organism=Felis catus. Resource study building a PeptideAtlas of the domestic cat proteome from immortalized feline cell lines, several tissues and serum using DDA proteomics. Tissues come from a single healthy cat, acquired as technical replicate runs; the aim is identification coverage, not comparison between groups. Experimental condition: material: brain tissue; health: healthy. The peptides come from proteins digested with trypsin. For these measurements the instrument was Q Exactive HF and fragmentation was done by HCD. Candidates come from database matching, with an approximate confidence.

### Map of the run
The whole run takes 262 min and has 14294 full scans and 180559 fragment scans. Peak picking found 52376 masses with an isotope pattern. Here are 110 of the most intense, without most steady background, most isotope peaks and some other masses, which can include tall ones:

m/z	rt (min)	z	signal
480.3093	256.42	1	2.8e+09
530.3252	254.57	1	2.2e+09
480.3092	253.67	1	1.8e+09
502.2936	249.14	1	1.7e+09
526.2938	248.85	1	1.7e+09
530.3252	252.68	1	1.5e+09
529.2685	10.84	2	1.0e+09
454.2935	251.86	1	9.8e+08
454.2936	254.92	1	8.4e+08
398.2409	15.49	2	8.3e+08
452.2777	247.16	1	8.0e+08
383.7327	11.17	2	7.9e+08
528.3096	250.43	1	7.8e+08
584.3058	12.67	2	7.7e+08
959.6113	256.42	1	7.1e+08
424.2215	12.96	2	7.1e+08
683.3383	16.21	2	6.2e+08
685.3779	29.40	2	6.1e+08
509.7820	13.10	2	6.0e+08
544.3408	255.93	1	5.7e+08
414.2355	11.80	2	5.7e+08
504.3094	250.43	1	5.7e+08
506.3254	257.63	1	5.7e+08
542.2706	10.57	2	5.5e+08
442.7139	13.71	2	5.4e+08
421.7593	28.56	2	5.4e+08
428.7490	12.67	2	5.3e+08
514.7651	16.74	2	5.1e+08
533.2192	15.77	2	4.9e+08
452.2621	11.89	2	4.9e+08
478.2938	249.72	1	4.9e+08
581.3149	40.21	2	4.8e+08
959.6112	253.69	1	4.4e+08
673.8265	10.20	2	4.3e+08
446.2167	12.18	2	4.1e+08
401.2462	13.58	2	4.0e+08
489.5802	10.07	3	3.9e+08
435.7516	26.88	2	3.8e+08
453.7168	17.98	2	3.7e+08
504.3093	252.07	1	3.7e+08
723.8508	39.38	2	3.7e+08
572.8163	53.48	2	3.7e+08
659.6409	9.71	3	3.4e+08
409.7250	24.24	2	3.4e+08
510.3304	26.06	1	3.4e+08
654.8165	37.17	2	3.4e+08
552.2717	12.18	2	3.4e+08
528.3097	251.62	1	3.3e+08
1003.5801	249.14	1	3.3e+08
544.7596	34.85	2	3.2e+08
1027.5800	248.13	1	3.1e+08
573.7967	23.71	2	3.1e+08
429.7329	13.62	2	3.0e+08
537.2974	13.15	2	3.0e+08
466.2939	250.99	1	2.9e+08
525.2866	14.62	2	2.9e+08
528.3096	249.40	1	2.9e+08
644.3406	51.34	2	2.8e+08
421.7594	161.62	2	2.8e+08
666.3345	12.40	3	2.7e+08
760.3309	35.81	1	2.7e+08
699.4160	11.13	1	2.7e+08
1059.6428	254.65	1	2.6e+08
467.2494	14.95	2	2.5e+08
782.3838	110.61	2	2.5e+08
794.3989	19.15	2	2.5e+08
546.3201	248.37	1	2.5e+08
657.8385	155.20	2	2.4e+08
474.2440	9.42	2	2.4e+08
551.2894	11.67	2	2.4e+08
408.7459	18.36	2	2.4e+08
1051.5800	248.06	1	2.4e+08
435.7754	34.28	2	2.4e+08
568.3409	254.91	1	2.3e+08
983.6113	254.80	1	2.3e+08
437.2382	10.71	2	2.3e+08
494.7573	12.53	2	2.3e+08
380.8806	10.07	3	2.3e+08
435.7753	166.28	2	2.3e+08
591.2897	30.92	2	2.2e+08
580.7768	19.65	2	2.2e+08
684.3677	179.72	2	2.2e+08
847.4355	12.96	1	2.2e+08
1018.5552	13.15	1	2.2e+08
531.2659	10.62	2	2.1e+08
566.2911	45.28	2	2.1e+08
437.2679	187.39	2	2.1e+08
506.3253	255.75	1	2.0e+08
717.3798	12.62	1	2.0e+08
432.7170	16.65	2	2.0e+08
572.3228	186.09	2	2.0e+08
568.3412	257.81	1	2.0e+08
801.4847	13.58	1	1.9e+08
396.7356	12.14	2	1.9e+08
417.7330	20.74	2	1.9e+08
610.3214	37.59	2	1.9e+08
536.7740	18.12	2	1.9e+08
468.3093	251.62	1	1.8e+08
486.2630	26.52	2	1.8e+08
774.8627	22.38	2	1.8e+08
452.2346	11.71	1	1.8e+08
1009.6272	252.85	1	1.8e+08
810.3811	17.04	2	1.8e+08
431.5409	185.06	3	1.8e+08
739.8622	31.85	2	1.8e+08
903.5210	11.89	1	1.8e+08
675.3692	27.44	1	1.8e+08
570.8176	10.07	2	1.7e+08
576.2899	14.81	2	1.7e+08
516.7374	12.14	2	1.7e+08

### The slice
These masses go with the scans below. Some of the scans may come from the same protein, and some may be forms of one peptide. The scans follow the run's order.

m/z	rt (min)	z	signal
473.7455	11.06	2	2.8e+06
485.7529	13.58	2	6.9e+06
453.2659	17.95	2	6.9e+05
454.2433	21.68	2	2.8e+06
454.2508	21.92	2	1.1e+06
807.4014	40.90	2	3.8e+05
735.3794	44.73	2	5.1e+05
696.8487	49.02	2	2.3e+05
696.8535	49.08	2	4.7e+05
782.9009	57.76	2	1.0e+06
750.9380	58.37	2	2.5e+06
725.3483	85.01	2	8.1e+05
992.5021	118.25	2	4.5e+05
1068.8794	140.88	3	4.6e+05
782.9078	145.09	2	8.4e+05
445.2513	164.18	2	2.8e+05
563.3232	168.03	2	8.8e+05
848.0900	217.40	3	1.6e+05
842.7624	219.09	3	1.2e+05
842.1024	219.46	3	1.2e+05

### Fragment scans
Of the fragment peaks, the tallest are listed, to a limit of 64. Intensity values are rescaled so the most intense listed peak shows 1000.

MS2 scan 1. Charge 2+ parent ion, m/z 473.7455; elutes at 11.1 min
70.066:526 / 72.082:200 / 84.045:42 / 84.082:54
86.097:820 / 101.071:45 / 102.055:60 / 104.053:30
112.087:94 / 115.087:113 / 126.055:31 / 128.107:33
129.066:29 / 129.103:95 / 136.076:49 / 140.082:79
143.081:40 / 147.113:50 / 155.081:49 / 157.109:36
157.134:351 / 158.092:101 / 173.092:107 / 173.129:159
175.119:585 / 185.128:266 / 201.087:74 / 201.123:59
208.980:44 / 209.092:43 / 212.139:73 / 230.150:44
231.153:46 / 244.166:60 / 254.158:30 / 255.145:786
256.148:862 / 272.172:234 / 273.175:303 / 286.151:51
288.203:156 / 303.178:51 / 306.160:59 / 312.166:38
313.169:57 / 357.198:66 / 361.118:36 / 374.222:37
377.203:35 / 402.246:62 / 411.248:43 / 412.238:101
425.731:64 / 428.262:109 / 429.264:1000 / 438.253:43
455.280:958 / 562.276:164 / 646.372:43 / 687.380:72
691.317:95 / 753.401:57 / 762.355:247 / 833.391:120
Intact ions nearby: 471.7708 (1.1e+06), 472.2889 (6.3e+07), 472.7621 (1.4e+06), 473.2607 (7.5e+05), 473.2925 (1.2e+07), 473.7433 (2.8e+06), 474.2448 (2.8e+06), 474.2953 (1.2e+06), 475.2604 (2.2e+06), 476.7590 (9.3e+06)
Assignment: LAAEC[+57.0215]VQR
Conf.: confident
Protein: Nidogen 1 (NID1, A0ABI7YTU5)
Peak labels:
72.082	immonium V
84.045	immonium E-H2O
86.097	immonium L/I
101.071	immonium Q
102.055	immonium E
112.087	immonium R-NH3
157.109	y1-H2O
157.134	a2
158.092	y1-NH3
175.119	y1
185.128	b2
286.151	y2-NH3
303.178	y2
361.118	internal-AEC[+57.0215]
402.246	y3
562.276	y4
691.317	y5
762.355	y6
833.391	y7

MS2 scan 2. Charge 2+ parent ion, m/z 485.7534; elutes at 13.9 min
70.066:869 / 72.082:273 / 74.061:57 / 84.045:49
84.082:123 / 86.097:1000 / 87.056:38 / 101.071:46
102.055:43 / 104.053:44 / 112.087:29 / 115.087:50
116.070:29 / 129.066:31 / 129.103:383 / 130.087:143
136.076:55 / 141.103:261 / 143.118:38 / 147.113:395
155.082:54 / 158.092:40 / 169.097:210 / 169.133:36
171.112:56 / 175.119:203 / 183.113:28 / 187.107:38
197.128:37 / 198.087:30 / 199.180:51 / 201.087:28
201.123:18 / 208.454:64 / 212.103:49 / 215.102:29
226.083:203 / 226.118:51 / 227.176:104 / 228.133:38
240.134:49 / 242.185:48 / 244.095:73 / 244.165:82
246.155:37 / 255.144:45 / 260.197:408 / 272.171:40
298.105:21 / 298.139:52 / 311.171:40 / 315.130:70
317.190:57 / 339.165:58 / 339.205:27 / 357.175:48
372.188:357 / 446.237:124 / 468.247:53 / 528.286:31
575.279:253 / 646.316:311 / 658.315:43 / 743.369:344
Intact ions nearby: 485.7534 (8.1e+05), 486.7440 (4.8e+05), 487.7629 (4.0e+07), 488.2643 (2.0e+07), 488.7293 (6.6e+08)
Assignment: GGLPAEEAAR
Conf.: confident
Protein: Cysteine--tRNA ligase, cytoplasmic (CARS1, A0ABI7W6C8)
Peak labels:
70.066	immonium P
84.045	immonium E-H2O
86.097	immonium L/I
87.056	a2
102.055	immonium E
112.087	immonium R-NH3
141.103	internal-PA-CO
143.118	internal-GL-CO
158.092	y1-NH3
169.097	internal-PA
171.112	internal-GL
175.119	y1
201.087	internal-AE
228.133	b3
246.155	y2
298.139	internal-PAE
317.190	y3
339.205	internal-GLPA
372.188	y7 2+
446.237	y4
575.279	y5
646.316	y6
743.369	y7

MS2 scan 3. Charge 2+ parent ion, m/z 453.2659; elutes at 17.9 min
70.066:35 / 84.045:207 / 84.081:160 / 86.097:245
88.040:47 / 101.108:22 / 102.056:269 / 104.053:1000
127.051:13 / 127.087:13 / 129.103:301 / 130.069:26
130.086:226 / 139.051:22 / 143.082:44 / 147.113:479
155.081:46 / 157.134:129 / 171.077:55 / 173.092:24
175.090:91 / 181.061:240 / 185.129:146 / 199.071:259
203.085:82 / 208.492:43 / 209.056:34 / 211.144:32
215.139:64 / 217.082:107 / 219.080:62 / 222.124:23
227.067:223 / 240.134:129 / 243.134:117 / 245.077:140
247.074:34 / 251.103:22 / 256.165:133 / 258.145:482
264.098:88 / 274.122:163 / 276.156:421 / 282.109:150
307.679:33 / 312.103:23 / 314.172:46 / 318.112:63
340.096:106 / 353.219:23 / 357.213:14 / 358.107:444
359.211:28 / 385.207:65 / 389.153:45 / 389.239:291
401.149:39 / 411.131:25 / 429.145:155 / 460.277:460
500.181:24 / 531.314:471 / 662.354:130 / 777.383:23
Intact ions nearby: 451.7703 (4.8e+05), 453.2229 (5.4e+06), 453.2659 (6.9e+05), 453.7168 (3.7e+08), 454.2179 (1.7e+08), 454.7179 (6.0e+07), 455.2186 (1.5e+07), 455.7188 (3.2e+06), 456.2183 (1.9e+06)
Assignment: KVM[+15.9949]AAIEK
Conf.: confident
Protein: BAF chromatin remodeling complex subunit BCL7B (BCL7B, A0ABI8A5S1)
Peak labels:
84.045	immonium E-H2O
84.081	immonium K-NH3
86.097	immonium L/I
101.108	a1
102.056	immonium E
104.053	immonium M
129.103	y1-H2O
130.086	y1-NH3
143.082	internal-AA
147.113	y1
157.134	internal-AI-CO
185.129	internal-AI
211.144	b2-NH3
215.139	internal-IE-CO
219.080	internal-M[+15.9949]A
243.134	internal-IE
256.165	internal-AAI
258.145	y2-H2O
276.156	y2
314.172	internal-AIE
385.207	internal-AAIE
389.239	y3
460.277	y4
531.314	y5

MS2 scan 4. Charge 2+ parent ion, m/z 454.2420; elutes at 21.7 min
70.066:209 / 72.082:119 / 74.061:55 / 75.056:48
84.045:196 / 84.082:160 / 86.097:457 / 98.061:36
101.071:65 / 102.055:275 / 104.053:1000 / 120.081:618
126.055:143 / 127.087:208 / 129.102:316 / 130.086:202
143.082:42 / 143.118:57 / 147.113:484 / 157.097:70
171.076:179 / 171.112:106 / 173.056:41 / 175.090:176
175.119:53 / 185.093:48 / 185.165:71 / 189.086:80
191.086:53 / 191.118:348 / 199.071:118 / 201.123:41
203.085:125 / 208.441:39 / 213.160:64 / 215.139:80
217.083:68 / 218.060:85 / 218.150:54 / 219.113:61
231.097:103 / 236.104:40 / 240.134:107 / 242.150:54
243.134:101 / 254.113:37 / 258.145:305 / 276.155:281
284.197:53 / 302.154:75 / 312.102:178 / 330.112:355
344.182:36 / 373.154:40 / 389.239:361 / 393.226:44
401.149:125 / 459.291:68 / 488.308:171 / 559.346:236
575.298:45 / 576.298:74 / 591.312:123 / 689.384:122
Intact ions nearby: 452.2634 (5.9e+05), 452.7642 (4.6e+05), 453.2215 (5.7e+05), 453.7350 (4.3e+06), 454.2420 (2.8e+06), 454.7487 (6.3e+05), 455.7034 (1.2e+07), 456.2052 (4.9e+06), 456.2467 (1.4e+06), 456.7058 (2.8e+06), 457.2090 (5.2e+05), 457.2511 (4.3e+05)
Assignment: AFTELQAK
Conf.: possible
Protein: Prefoldin subunit 1 (PFDN1, A0ABI7ZXC6), if the peptide is right
Peak labels:
74.061	immonium T
84.045	immonium E-H2O
84.082	immonium K-NH3
86.097	immonium L/I
101.071	immonium Q
102.055	immonium E
120.081	immonium F
129.102	y1-H2O
130.086	y1-NH3
147.113	y1
191.118	a2
201.123	y2-NH3
218.150	y2
219.113	b2
302.154	b3-H2O
344.182	internal-TEL
459.291	y4
689.384	y6

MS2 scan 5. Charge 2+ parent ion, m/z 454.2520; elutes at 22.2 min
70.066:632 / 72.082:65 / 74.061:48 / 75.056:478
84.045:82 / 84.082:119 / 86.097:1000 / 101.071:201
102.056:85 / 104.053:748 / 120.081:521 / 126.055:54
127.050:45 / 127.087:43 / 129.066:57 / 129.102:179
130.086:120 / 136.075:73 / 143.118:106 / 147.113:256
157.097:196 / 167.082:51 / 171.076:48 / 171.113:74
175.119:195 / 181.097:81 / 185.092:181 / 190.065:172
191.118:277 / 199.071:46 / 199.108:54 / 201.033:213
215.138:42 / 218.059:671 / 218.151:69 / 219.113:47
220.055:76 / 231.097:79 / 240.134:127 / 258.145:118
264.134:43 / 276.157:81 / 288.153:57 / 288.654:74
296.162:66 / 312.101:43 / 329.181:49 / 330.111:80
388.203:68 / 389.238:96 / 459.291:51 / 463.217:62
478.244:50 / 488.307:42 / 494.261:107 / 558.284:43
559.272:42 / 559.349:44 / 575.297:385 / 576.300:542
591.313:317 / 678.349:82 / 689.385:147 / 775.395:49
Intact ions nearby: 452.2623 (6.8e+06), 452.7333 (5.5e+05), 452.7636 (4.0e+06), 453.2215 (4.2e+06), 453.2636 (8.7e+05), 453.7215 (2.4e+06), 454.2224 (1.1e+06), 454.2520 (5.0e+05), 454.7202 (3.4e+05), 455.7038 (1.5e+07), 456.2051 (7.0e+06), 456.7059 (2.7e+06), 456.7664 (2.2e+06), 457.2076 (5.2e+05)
Assignment: AFTELQAK
Conf.: likely
Protein: Prefoldin subunit 1 (PFDN1, A0ABI7ZXC6), if the peptide is right
Peak labels:
74.061	immonium T
84.045	immonium E-H2O
84.082	immonium K-NH3
86.097	immonium L/I
101.071	immonium Q
102.056	immonium E
120.081	immonium F
129.102	y1-H2O
130.086	y1-NH3
147.113	y1
191.118	a2
218.151	y2
219.113	b2
329.181	y3-NH3
459.291	y4
689.385	y6

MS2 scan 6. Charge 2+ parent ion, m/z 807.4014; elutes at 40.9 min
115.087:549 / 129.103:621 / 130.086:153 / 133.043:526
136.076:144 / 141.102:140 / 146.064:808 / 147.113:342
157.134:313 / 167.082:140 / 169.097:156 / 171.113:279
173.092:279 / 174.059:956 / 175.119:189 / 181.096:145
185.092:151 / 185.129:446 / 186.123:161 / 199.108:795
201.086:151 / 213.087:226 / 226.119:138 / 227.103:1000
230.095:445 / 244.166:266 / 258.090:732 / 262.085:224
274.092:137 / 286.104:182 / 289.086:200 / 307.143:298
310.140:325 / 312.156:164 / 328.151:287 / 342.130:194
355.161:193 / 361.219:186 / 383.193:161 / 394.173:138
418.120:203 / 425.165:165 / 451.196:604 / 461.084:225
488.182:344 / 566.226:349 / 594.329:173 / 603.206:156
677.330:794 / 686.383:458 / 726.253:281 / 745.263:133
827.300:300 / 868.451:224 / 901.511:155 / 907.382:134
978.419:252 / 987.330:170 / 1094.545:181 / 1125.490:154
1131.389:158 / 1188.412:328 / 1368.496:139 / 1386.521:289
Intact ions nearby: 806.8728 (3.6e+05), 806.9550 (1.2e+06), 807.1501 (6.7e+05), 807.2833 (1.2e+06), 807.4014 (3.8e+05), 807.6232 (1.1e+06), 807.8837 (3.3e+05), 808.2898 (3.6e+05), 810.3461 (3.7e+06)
Assignment: [-17.0265]-QSIAGSADSKPIDVSR
Conf.: probable
Protein: tRNA-binding domain-containing protein (AIMP1, A0ABI7ZJ97)
Peak labels:
175.119	y1
312.156	b3
361.219	y3
383.193	b4
686.383	y6
901.511	y8
Apparently also in the isolation window: IASSEFADDPC[+57.0215]SSVK (2+, m/z 806.86): y1 147.113, b2 185.129, y6 677.330, y8 907.382, y9 978.419, y10 1125.490

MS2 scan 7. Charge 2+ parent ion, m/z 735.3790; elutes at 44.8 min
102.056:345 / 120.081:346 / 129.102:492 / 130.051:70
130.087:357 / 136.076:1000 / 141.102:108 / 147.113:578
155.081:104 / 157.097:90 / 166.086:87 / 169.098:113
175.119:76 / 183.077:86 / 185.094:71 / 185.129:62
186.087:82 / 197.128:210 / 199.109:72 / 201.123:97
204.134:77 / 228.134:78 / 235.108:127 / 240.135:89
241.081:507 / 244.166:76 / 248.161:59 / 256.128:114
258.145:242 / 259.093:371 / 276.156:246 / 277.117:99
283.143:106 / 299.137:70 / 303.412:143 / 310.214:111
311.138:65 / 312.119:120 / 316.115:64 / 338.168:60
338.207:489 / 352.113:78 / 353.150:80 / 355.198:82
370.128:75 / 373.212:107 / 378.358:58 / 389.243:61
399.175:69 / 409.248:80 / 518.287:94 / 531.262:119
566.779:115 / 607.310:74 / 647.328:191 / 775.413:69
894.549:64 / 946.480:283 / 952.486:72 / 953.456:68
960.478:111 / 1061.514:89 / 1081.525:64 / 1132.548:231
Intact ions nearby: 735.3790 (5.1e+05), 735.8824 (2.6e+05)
Assignment: [-17.0265]-QLIADGNKEELEK
Conf.: confident
Protein: Phosphoglucomutase 2 (PGM2, A0ABI7YVM4)
Peak labels:
102.056	immonium E
129.102	y1-H2O
130.087	y1-NH3
147.113	y1
197.128	a2
258.145	y2-H2O
276.156	y2
310.214	a3
338.207	b3
389.243	y3
409.248	b4
518.287	y4
531.262	y9 2+
566.779	y10 2+
647.328	y5
775.413	y6
946.480	y8
952.486	b9
1061.514	y9
1081.525	b10
1132.548	y10

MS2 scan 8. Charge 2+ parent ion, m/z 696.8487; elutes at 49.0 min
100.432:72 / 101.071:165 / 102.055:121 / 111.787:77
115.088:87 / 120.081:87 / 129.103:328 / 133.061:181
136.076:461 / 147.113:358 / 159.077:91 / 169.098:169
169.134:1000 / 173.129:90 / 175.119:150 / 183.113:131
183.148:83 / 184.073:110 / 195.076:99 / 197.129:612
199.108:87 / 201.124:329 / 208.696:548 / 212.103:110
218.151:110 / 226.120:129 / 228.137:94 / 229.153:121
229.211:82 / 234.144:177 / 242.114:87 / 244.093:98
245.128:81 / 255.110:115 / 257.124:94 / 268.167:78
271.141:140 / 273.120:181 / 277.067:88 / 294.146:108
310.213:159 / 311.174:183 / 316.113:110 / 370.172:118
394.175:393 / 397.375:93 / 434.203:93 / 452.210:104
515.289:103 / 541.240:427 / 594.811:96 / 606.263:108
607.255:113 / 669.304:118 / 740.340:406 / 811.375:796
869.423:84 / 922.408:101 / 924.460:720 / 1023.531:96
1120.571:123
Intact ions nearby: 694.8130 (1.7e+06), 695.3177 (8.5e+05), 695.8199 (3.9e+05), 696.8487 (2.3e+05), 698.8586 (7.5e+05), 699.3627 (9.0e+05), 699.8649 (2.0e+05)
Assignment: ASNPVIAAQFC[+57.0215]SK
Conf.: confident
Protein: FERM domain-containing protein (EPB41L4B, A0ABI7WJD4)
Peak labels:
101.071	immonium Q
120.081	immonium F
129.103	y1-H2O
147.113	y1
159.077	b2
234.144	y2
245.128	a3
255.110	b3-H2O
271.141	internal-AAQ
273.120	b3
310.213	internal-PVI
311.174	internal-NPV
370.172	b4
394.175	y3
452.210	b5-NH3
541.240	y4
669.304	y5
740.340	y6
811.375	y7
924.460	y8
1023.531	y9
1120.571	y10

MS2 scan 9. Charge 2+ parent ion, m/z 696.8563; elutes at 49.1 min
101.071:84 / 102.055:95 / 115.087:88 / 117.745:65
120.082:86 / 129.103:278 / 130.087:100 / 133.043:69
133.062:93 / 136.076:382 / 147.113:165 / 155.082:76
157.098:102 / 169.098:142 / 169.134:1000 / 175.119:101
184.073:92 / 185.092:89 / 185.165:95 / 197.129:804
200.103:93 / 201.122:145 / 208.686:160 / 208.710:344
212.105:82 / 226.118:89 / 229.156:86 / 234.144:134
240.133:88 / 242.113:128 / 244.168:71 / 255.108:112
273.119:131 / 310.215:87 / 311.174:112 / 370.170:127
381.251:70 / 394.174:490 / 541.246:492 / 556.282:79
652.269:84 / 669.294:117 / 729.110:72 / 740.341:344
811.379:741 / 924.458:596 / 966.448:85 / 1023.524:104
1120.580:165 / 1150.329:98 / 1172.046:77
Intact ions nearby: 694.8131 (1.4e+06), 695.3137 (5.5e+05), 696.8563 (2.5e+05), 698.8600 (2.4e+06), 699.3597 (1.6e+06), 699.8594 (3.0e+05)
Same precursor as scan 8 and at about the same time. Recurring here: scan 8's y3, y4, y5, y6, y7, y8, y9 and y10.
Assignment: ASNPVIAAQFC[+57.0215]SK
Conf.: confident
Protein: FERM domain-containing protein (EPB41L4B, A0ABI7WJD4)
Peak labels:
101.071	immonium Q
120.082	immonium F
129.103	y1-H2O
130.087	y1-NH3
133.043	immonium C(cam)
147.113	y1
169.134	internal-PV-CO
197.129	internal-PV
200.103	internal-AQ
234.144	y2
255.108	b3-H2O
273.119	b3
370.170	b4
381.251	internal-PVIA
394.174	y3
541.246	y4
652.269	y5-NH3
669.294	y5
740.341	y6
811.379	y7
924.458	y8
1023.524	y9
1120.580	y10

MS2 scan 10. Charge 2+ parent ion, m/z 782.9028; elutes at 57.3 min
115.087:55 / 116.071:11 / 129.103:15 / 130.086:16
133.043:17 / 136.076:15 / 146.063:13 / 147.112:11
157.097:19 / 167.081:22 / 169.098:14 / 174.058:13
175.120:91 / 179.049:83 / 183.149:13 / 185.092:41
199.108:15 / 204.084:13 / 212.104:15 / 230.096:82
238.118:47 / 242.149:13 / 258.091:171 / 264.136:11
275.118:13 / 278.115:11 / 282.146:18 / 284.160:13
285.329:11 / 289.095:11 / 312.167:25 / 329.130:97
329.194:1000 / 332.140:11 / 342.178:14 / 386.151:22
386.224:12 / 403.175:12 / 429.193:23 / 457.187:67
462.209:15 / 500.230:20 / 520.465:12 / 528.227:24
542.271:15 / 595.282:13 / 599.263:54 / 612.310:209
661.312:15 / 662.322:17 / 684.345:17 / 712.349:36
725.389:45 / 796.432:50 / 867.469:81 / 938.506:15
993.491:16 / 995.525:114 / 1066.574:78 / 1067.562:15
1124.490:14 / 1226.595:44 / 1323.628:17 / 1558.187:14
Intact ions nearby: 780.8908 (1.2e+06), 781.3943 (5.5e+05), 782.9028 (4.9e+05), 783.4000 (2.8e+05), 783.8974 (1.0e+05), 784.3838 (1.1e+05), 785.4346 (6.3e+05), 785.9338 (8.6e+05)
Assignment: AGLPC[+57.0215]AGAAALPADPGR
Conf.: confident
Protein: Cysteine protease (ATG4B, A0ABI7X2D3)
Peak labels:
133.043	immonium C(cam)
169.098	internal-PA
175.120	y1
230.096	internal-PC[+57.0215]-CO
242.149	b3
258.091	internal-PC[+57.0215]
289.095	internal-C[+57.0215]AG
312.167	y3-NH3
329.130	internal-PC[+57.0215]A
329.194	y3
386.151	internal-PC[+57.0215]AG
457.187	internal-PC[+57.0215]AGA
528.227	internal-PC[+57.0215]AGAA
595.282	y6-NH3
612.310	y6
662.322	y14 2+
725.389	y7
796.432	y8
867.469	y9
938.506	y10
995.525	y11
1066.574	y12
1226.595	y13
1323.628	y14

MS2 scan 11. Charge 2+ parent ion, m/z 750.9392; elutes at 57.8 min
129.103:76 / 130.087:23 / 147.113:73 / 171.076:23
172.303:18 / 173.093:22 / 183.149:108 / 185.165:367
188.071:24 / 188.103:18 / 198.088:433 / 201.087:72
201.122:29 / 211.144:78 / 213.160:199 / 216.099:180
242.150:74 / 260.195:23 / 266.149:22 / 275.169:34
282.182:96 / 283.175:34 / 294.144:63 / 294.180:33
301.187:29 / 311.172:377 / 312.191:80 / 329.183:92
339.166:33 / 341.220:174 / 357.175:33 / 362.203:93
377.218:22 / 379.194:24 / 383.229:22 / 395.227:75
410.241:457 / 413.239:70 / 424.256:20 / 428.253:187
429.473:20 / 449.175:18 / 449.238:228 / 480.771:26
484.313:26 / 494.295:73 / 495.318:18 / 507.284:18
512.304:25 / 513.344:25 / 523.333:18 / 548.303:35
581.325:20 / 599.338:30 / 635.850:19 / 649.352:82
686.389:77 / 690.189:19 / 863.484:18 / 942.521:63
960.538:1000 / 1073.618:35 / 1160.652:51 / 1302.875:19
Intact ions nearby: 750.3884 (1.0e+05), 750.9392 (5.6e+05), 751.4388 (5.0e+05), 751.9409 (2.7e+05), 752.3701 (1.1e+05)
Assignment: VIQSIPITTVSSGAK
Conf.: confident
Protein: tRNA-binding domain-containing protein (AIMP1, A0ABI7ZJ97)
Peak labels:
129.103	y1-H2O
130.087	y1-NH3
147.113	y1
183.149	internal-IP-CO
185.165	a2
188.103	internal-QS-CO
198.088	internal-QS-H2O
201.122	y2-NH3
211.144	internal-IP
213.160	b2
216.099	internal-QS
242.150	internal-IQ
275.169	y3
294.180	internal-PIT-H2O
311.172	internal-IQS-H2O
312.191	internal-PIT
329.183	internal-IQS
341.220	b3
362.203	y4
410.241	b4-H2O
413.239	internal-PITT
428.253	b4
449.238	y5
480.771	y10 2+
512.304	internal-PITTV
523.333	b5-H2O
548.303	y6
599.338	internal-PITTVS
635.850	y13-H2O 2+
649.352	y7
863.484	y9
942.521	y10-H2O
960.538	y10
1073.618	y11
1160.652	y12

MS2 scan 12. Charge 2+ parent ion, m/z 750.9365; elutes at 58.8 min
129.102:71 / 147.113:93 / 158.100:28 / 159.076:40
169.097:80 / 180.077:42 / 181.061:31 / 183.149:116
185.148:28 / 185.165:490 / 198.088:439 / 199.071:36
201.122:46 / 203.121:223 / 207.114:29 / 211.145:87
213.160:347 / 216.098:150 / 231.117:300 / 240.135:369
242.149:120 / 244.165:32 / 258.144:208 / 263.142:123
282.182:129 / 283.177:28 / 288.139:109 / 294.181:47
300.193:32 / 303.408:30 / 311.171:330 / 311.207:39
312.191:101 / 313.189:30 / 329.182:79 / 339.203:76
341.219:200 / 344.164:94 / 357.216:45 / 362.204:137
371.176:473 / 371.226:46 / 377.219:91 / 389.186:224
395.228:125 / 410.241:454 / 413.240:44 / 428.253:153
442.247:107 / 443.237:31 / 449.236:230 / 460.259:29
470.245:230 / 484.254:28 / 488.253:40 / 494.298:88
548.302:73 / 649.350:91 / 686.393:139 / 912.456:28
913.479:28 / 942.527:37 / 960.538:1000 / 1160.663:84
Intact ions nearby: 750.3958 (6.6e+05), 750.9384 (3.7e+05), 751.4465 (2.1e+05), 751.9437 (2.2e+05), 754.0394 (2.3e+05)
Same precursor as scan 11. Shared peaks include scan 11's b4, y1, y4, y5, y6, y7, y10 and y12.
Assignment: VIQSIPITTVSSGAK
Conf.: confident
Protein: tRNA-binding domain-containing protein (AIMP1, A0ABI7ZJ97)
Peak labels:
129.102	y1-H2O
147.113	y1
183.149	internal-IP-CO
185.165	a2
198.088	internal-QS-H2O
201.122	y2-NH3
211.145	internal-IP
213.160	b2
216.098	internal-QS
242.149	internal-IQ
258.144	y3-NH3
294.181	internal-PIT-H2O
311.171	internal-IQS-H2O
312.191	internal-PIT
329.182	internal-IQS
341.219	b3
362.204	y4
410.241	b4-H2O
413.240	internal-PITT
428.253	b4
449.236	y5
548.302	y6
649.350	y7
942.527	y10-H2O
960.538	y10
1160.663	y12

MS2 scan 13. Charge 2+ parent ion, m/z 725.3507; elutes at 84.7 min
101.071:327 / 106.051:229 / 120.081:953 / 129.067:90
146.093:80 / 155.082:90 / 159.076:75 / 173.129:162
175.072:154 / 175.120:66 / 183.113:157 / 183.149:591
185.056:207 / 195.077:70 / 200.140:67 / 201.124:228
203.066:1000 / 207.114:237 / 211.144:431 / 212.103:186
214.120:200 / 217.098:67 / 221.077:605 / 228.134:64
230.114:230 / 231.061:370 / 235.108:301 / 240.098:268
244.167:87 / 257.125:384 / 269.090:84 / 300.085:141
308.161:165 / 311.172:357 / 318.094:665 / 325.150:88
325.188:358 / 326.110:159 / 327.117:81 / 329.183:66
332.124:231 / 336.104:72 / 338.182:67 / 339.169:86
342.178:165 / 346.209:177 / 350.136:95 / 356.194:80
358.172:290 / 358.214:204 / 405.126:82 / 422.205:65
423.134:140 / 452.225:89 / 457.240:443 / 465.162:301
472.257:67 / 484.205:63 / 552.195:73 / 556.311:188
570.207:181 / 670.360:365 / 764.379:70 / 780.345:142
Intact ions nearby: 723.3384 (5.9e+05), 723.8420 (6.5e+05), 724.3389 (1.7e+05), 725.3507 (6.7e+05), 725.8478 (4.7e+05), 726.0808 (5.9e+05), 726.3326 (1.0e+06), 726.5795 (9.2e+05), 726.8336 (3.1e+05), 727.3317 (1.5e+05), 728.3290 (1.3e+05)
Assignment: VTQQVNPIFSDDS
Conf.: confident
Protein: GMP reductase (GMPR2, A0ABI8A1I7)
Peak labels:
101.071	immonium Q
106.051	y1
120.081	immonium F
173.129	a2
183.113	b2-H2O
183.149	internal-PI-CO
200.140	internal-QV-CO
201.124	b2
203.066	y2-H2O
207.114	internal-FS-CO
211.144	internal-PI
212.103	internal-NP
214.120	internal-VN
217.098	internal-FS-H2O
221.077	y2
228.134	internal-QV
230.114	internal-TQ
231.061	internal-DD
235.108	internal-FS
257.125	internal-QQ
311.172	b3-H2O
318.094	y3-H2O
325.188	internal-NPI
329.183	b3
332.124	internal-FSD-H2O
336.104	y3
342.178	internal-QVN
350.136	internal-FSD
356.194	internal-QQV
358.172	internal-TQQ
358.214	internal-PIF
405.126	y4-H2O
423.134	y4
457.240	b4
465.162	internal-FSDD
472.257	internal-NPIF
552.195	y5-H2O
556.311	b5
570.207	y5
670.360	b6
780.345	y7

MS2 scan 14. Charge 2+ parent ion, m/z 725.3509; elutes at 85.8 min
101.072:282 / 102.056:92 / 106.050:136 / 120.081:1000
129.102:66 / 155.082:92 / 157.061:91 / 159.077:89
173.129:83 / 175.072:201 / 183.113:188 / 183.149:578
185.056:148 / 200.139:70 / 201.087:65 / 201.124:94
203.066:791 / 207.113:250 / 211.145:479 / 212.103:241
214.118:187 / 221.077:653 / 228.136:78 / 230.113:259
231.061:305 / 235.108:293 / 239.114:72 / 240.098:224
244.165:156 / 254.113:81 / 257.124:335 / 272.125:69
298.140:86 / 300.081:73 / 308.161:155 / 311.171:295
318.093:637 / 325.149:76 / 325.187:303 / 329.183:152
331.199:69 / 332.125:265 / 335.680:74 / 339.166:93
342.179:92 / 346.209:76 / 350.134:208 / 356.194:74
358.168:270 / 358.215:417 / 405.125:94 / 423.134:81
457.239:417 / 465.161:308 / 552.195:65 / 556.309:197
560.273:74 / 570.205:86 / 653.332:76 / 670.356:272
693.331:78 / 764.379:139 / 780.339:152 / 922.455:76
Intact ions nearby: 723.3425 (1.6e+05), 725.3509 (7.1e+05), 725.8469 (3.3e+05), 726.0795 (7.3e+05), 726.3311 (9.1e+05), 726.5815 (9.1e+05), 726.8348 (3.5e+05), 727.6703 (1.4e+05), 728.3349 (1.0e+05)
The same precursor as scan 13. Shared peaks include that scan's b4, b5, b6, y1, y2, y4, y5 and y7.
Assignment: VTQQVNPIFSDDS
Conf.: confident
Protein: GMP reductase (GMPR2, A0ABI8A1I7)
Peak labels:
101.072	immonium Q
106.050	y1
120.081	immonium F
173.129	a2
183.113	b2-H2O
183.149	internal-PI-CO
200.139	internal-QV-CO
201.124	b2
203.066	y2-H2O
207.113	internal-FS-CO
211.145	internal-PI
212.103	internal-NP
214.118	internal-VN
221.077	y2
228.136	internal-QV
230.113	internal-TQ
231.061	internal-DD
235.108	internal-FS
257.124	internal-QQ
311.171	b3-H2O
318.093	y3-H2O
325.187	internal-NPI
329.183	b3
332.125	internal-FSD-H2O
342.179	internal-QVN
350.134	internal-FSD
356.194	internal-QQV
358.215	internal-PIF
405.125	y4-H2O
423.134	y4
457.239	b4
465.161	internal-FSDD
552.195	y5-H2O
556.309	b5
560.273	internal-PIFSD
570.205	y5
653.332	b6-NH3
670.356	b6
780.339	y7

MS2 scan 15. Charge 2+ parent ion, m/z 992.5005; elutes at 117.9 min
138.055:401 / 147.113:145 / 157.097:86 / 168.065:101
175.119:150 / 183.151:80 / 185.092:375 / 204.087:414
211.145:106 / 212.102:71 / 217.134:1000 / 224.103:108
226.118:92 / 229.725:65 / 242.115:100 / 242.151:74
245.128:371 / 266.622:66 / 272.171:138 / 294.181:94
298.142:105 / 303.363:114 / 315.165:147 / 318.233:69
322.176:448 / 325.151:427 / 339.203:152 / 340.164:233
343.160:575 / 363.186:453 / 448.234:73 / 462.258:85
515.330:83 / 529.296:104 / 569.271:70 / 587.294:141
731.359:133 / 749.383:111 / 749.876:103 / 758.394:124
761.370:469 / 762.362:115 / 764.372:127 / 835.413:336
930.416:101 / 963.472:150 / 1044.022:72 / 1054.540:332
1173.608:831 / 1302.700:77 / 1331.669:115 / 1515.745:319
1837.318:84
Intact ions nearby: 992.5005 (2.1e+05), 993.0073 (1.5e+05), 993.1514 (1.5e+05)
Assignment: [-17.0265]-QIPFPSGTPLQANSTVSEK
Conf.: confident
Protein: tRNA-binding domain-containing protein (AIMP1, A0ABI7ZJ97)
Peak labels:
147.113	y1
224.103	internal-PSG-H2O
242.115	internal-PSG
294.181	a3
322.176	b3
339.203	internal-PLQ
343.160	internal-PSGT
363.186	y3
462.258	y4
749.383	y15-H2O 2+
749.876	y15-NH3 2+
758.394	y15 2+
764.372	y7
835.413	y8
963.472	y9
1173.608	y11
1331.669	y13
1515.745	y15

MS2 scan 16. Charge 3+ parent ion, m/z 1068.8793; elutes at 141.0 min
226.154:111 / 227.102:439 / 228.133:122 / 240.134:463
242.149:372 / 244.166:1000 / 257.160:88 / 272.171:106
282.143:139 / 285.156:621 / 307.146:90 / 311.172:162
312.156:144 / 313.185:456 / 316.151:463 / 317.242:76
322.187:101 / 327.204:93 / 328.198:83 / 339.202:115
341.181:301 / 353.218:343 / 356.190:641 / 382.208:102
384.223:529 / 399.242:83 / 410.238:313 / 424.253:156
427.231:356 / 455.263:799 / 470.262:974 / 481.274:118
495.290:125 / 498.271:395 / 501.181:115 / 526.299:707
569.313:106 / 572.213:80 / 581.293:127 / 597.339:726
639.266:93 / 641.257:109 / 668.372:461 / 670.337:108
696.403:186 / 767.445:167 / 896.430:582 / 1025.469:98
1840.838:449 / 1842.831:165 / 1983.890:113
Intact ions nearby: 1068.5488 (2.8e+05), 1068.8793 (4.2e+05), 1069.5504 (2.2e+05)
Assignment: AVAAAAAAAVTPAAIAAPTTTSAQEEPEAEPEPK as its M+2 isotope
Conf.: probable
Protein: PWI domain-containing protein (SRRM1, A0ABI8ACI0)
Peak labels:
226.154	y2-H2O
227.102	internal-EP
240.134	internal-PAA
242.149	b3
244.166	y2
285.156	internal-AAAA
313.185	b4
327.204	internal-AAIA
341.181	internal-TPAA
353.218	internal-PAAI
384.223	b5
424.253	internal-PAAIA
455.263	b6
470.262	y4
495.290	internal-PAAIAA
526.299	b7
581.293	y5-H2O
597.339	b8
668.372	b9
670.337	y6
767.445	b10
896.430	y8
1025.469	y9
1840.838	y17

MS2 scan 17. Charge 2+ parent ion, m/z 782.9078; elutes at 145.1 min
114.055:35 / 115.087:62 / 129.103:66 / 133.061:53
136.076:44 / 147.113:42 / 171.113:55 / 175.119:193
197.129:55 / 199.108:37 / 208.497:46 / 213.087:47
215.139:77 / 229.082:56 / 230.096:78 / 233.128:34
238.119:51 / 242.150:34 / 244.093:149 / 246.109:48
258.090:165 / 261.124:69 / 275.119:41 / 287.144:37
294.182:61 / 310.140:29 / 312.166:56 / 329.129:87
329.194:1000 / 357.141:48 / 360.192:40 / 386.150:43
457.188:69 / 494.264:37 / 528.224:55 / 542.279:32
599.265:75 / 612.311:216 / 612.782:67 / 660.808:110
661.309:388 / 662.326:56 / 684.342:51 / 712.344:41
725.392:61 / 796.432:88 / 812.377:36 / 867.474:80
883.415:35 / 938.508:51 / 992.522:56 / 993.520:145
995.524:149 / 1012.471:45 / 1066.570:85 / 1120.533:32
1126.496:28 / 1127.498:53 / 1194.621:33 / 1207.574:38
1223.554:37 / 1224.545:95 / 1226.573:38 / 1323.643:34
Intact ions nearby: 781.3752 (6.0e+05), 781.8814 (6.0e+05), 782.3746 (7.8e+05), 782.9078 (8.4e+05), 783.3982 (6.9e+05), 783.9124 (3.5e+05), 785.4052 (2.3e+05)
The same precursor as scan 10, but 88 min later. Shared peaks include that scan's y8, y9, y10, y11, y12, y13, y14 and y14 2+.
Assignment: AGLPC[+57.0215]AGAAALPADPGR
Conf.: confident
Protein: Cysteine protease (ATG4B, A0ABI7X2D3)
Peak labels:
175.119	y1
242.150	b3
312.166	y3-NH3
329.129	internal-PC[+57.0215]A
329.194	y3
386.150	internal-PC[+57.0215]AG
457.188	internal-PC[+57.0215]AGA
528.224	internal-PC[+57.0215]AGAA
612.311	y6
662.326	y14 2+
725.392	y7
796.432	y8
867.474	y9
938.508	y10
995.524	y11
1066.570	y12
1226.573	y13
1323.643	y14

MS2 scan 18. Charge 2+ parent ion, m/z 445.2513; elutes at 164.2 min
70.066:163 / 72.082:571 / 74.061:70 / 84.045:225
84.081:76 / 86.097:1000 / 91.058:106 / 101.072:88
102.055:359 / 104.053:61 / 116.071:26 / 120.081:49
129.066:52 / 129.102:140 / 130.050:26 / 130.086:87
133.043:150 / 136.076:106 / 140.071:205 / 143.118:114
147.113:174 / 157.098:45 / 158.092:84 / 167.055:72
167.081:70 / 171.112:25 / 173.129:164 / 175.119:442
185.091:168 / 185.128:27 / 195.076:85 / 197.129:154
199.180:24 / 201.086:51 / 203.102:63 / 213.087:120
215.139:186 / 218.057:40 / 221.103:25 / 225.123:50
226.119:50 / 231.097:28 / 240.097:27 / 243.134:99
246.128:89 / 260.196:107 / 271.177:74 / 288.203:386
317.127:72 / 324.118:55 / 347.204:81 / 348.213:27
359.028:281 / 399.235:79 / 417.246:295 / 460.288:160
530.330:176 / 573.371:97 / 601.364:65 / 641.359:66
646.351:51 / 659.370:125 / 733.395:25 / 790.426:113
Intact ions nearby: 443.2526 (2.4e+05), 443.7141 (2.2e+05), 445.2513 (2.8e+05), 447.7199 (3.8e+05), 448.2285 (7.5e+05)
Assignment: VGC[+57.0215]IITAR
Conf.: confident
Protein: tRNA-binding domain-containing protein (AIMP1, A0ABI7ZJ97)
Peak labels:
72.082	immonium V
74.061	immonium T
86.097	immonium L/I
129.102	a2
133.043	immonium C(cam)
157.098	b2
158.092	y1-NH3
175.119	y1
317.127	b3
347.204	y3
460.288	y4
573.371	y5
733.395	y6
790.426	y7

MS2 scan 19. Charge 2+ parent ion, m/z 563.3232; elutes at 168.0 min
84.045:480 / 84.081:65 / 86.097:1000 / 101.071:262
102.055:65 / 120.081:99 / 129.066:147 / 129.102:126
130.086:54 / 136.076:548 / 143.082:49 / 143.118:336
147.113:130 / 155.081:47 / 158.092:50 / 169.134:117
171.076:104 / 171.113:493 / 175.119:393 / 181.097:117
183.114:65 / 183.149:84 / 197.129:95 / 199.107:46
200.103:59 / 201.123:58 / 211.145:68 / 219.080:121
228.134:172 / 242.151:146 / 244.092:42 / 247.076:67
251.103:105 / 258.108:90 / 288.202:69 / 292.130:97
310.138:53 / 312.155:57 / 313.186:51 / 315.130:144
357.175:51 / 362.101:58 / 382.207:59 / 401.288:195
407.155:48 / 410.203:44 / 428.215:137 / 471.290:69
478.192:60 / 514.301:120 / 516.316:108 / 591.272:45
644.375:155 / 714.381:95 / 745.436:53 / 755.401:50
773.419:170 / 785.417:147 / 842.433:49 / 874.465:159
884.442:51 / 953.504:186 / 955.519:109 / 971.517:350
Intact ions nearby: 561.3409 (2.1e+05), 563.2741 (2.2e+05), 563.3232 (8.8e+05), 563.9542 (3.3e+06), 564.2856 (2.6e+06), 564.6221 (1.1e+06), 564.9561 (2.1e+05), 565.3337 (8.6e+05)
Assignment: AVGLAAEPLER
Conf.: confident
Protein: Cysteine--tRNA ligase, cytoplasmic (CARS1, A0ABI7W6C8)
Peak labels:
84.045	immonium E-H2O
86.097	immonium L/I
102.055	immonium E
143.118	a2
158.092	y1-NH3
171.113	b2
175.119	y1
228.134	b3
514.301	y4
714.381	y6
785.417	y7
955.519	y9
Apparently also in the isolation window: IGAADYQPTEQDILR (3+, m/z 563.96): b3 242.151, y2 288.202, b4 313.186, y3 401.288, b5 428.215, y4 516.316, y5 644.375, y6 773.419, y7 874.465, y8 971.517

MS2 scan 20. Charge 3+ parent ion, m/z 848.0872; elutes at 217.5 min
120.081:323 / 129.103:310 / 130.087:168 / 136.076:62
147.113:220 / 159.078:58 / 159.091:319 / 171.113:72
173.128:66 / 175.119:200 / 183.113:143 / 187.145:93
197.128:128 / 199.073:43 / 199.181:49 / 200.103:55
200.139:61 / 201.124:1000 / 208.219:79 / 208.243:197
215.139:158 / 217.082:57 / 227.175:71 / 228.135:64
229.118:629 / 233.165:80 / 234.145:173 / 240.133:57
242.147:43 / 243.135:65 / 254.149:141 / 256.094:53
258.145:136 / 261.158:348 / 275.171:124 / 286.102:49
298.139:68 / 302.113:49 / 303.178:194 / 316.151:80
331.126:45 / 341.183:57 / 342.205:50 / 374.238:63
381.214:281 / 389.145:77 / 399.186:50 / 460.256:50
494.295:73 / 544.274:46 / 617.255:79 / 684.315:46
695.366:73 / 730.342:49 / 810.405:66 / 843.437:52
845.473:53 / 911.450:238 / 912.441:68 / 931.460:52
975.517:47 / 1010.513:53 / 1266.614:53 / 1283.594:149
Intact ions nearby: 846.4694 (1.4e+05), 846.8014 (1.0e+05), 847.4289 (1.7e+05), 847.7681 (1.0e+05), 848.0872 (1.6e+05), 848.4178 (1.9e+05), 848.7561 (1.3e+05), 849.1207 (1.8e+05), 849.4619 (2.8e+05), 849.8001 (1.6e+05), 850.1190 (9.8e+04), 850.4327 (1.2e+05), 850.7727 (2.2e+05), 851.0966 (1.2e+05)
Assignment: DLLSDWLDSTLGSEVTDNSIFSK
Conf.: confident
Protein: Cysteine--tRNA ligase, cytoplasmic (CARS1, A0ABI7W6C8)
Peak labels:
120.081	immonium F
129.103	y1-H2O
130.087	y1-NH3
147.113	y1
159.091	immonium W
171.113	internal-LG
187.145	internal-TL-CO
197.128	internal-TL-H2O
199.073	internal-SE-H2O
199.181	internal-LL-CO
201.124	a2
215.139	internal-TL
217.082	internal-SE
227.175	internal-LL
229.118	b2
233.165	internal-IF-CO
234.145	y2
240.133	internal-LGS-H2O
258.145	internal-LGS
261.158	internal-IF
298.139	internal-LSD-H2O
302.113	internal-DW
316.151	internal-LSD
331.126	internal-TDN
342.205	b3
381.214	y3
389.145	internal-SDW
494.295	y4
695.366	y6
730.342	b6
810.405	y7
843.437	b7
911.450	y8
1010.513	y9
1283.594	y12

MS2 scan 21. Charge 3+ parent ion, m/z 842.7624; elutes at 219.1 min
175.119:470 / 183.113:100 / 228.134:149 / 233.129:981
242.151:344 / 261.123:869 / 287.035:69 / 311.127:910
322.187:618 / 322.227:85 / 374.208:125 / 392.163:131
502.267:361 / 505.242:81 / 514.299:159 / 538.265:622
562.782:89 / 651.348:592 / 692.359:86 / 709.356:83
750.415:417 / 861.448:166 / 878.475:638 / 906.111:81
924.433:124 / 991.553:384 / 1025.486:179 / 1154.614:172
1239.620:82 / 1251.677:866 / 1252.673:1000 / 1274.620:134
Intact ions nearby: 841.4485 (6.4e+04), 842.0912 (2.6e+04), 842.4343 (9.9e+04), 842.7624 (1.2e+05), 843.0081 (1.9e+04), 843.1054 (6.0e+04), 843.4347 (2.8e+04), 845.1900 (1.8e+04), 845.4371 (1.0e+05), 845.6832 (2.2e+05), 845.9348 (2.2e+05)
Assignment: GPGSSLNLESTVMPYLQVLSEFR as its M+2 isotope
Conf.: likely
Could also be: GPGSSLN[+0.9840]LESTVMPYLQVLSEFR as its M+1 isotope [unlikely]
Protein: Cysteine--tRNA ligase, cytoplasmic (CARS1, A0ABI7W6C8)
Peak labels for the first candidate:
175.119	y1
228.134	internal-LN
242.151	internal-LQ
261.123	y4-NH3 2+
322.187	y2
374.208	internal-PYL
392.163	internal-MPY
502.267	internal-PYLQ
538.265	y4
651.348	y5
709.356	b8-NH3
750.415	y6
861.448	y7-NH3
878.475	y7
924.433	b10-H2O
991.553	y8
1025.486	b11-H2O
1154.614	y9
1251.677	y10
1252.673	y10 M+1

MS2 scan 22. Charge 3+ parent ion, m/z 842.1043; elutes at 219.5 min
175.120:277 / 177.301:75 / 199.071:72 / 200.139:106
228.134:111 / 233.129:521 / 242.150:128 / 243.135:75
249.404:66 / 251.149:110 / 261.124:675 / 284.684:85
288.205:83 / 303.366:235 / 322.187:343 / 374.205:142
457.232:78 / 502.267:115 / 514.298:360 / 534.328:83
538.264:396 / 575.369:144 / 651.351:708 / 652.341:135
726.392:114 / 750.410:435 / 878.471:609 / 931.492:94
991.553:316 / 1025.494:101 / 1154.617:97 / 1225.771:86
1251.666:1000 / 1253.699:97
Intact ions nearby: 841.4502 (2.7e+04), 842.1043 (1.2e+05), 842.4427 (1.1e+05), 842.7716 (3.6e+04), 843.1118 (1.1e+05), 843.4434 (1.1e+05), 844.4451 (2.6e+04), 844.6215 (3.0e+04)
Assignment: GPGSSLNLESTVMPYLQVLSEFR
Conf.: probable
Protein: Cysteine--tRNA ligase, cytoplasmic (CARS1, A0ABI7W6C8)
Peak labels:
175.120	y1
200.139	internal-LN-CO
228.134	internal-LN
242.150	internal-LQ
243.135	internal-LE
261.124	y4-NH3 2+
322.187	y2
374.205	internal-PYL
502.267	internal-PYLQ
538.264	y4
651.351	y5
726.392	b8
750.410	y6
878.471	y7
991.553	y8
1025.494	b11-H2O
1154.617	y9
1251.666	y10

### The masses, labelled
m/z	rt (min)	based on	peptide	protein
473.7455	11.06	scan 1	LAAEC[+57.0215]VQR	NID1
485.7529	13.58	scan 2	GGLPAEEAAR	CARS1
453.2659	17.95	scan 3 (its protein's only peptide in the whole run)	KVM[+15.9949]AAIEK	BCL7B (rests on one peptide)
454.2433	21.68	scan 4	AFTELQAK (only a guess)	PFDN1, if the peptide is right
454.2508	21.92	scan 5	AFTELQAK (uncertain)	PFDN1, if the peptide is right
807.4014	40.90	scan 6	[-17.0265]-QSIAGSADSKPIDVSR	AIMP1
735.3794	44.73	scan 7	[-17.0265]-QLIADGNKEELEK	PGM2
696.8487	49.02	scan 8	ASNPVIAAQFC[+57.0215]SK	EPB41L4B
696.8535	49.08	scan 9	ASNPVIAAQFC[+57.0215]SK	EPB41L4B
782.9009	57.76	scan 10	AGLPC[+57.0215]AGAAALPADPGR	ATG4B
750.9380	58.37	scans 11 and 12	VIQSIPITTVSSGAK	AIMP1
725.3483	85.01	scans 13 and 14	VTQQVNPIFSDDS	GMPR2
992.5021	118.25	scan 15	[-17.0265]-QIPFPSGTPLQANSTVSEK	AIMP1
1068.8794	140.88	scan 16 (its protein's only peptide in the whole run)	AVAAAAAAAVTPAAIAAPTTTSAQEEPEAEPEPK as its M+2 isotope	SRRM1 (rests on one peptide)
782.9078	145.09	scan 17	AGLPC[+57.0215]AGAAALPADPGR	ATG4B
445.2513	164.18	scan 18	VGC[+57.0215]IITAR	AIMP1
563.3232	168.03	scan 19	AVGLAAEPLER	CARS1
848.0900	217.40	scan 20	DLLSDWLDSTLGSEVTDNSIFSK	CARS1
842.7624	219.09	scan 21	GPGSSLNLESTVMPYLQVLSEFR as its M+2 isotope (uncertain)	CARS1
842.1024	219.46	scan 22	GPGSSLNLESTVMPYLQVLSEFR	CARS1

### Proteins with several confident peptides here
- Scans 2, 19, 20, 21 and 22: 4 peptides of Cysteine--tRNA ligase, cytoplasmic (CARS1, A0ABI7W6C8). These scans cover residues 241-251, 255-264, 275-297 and 656-678 of its 831 residues.
- Scans 6, 11, 12, 15 and 18: 4 peptides of tRNA-binding domain-containing protein (AIMP1, A0ABI7ZJ97). These scans cover residues 86-119, 145-160 and 165-172 of its 318 residues.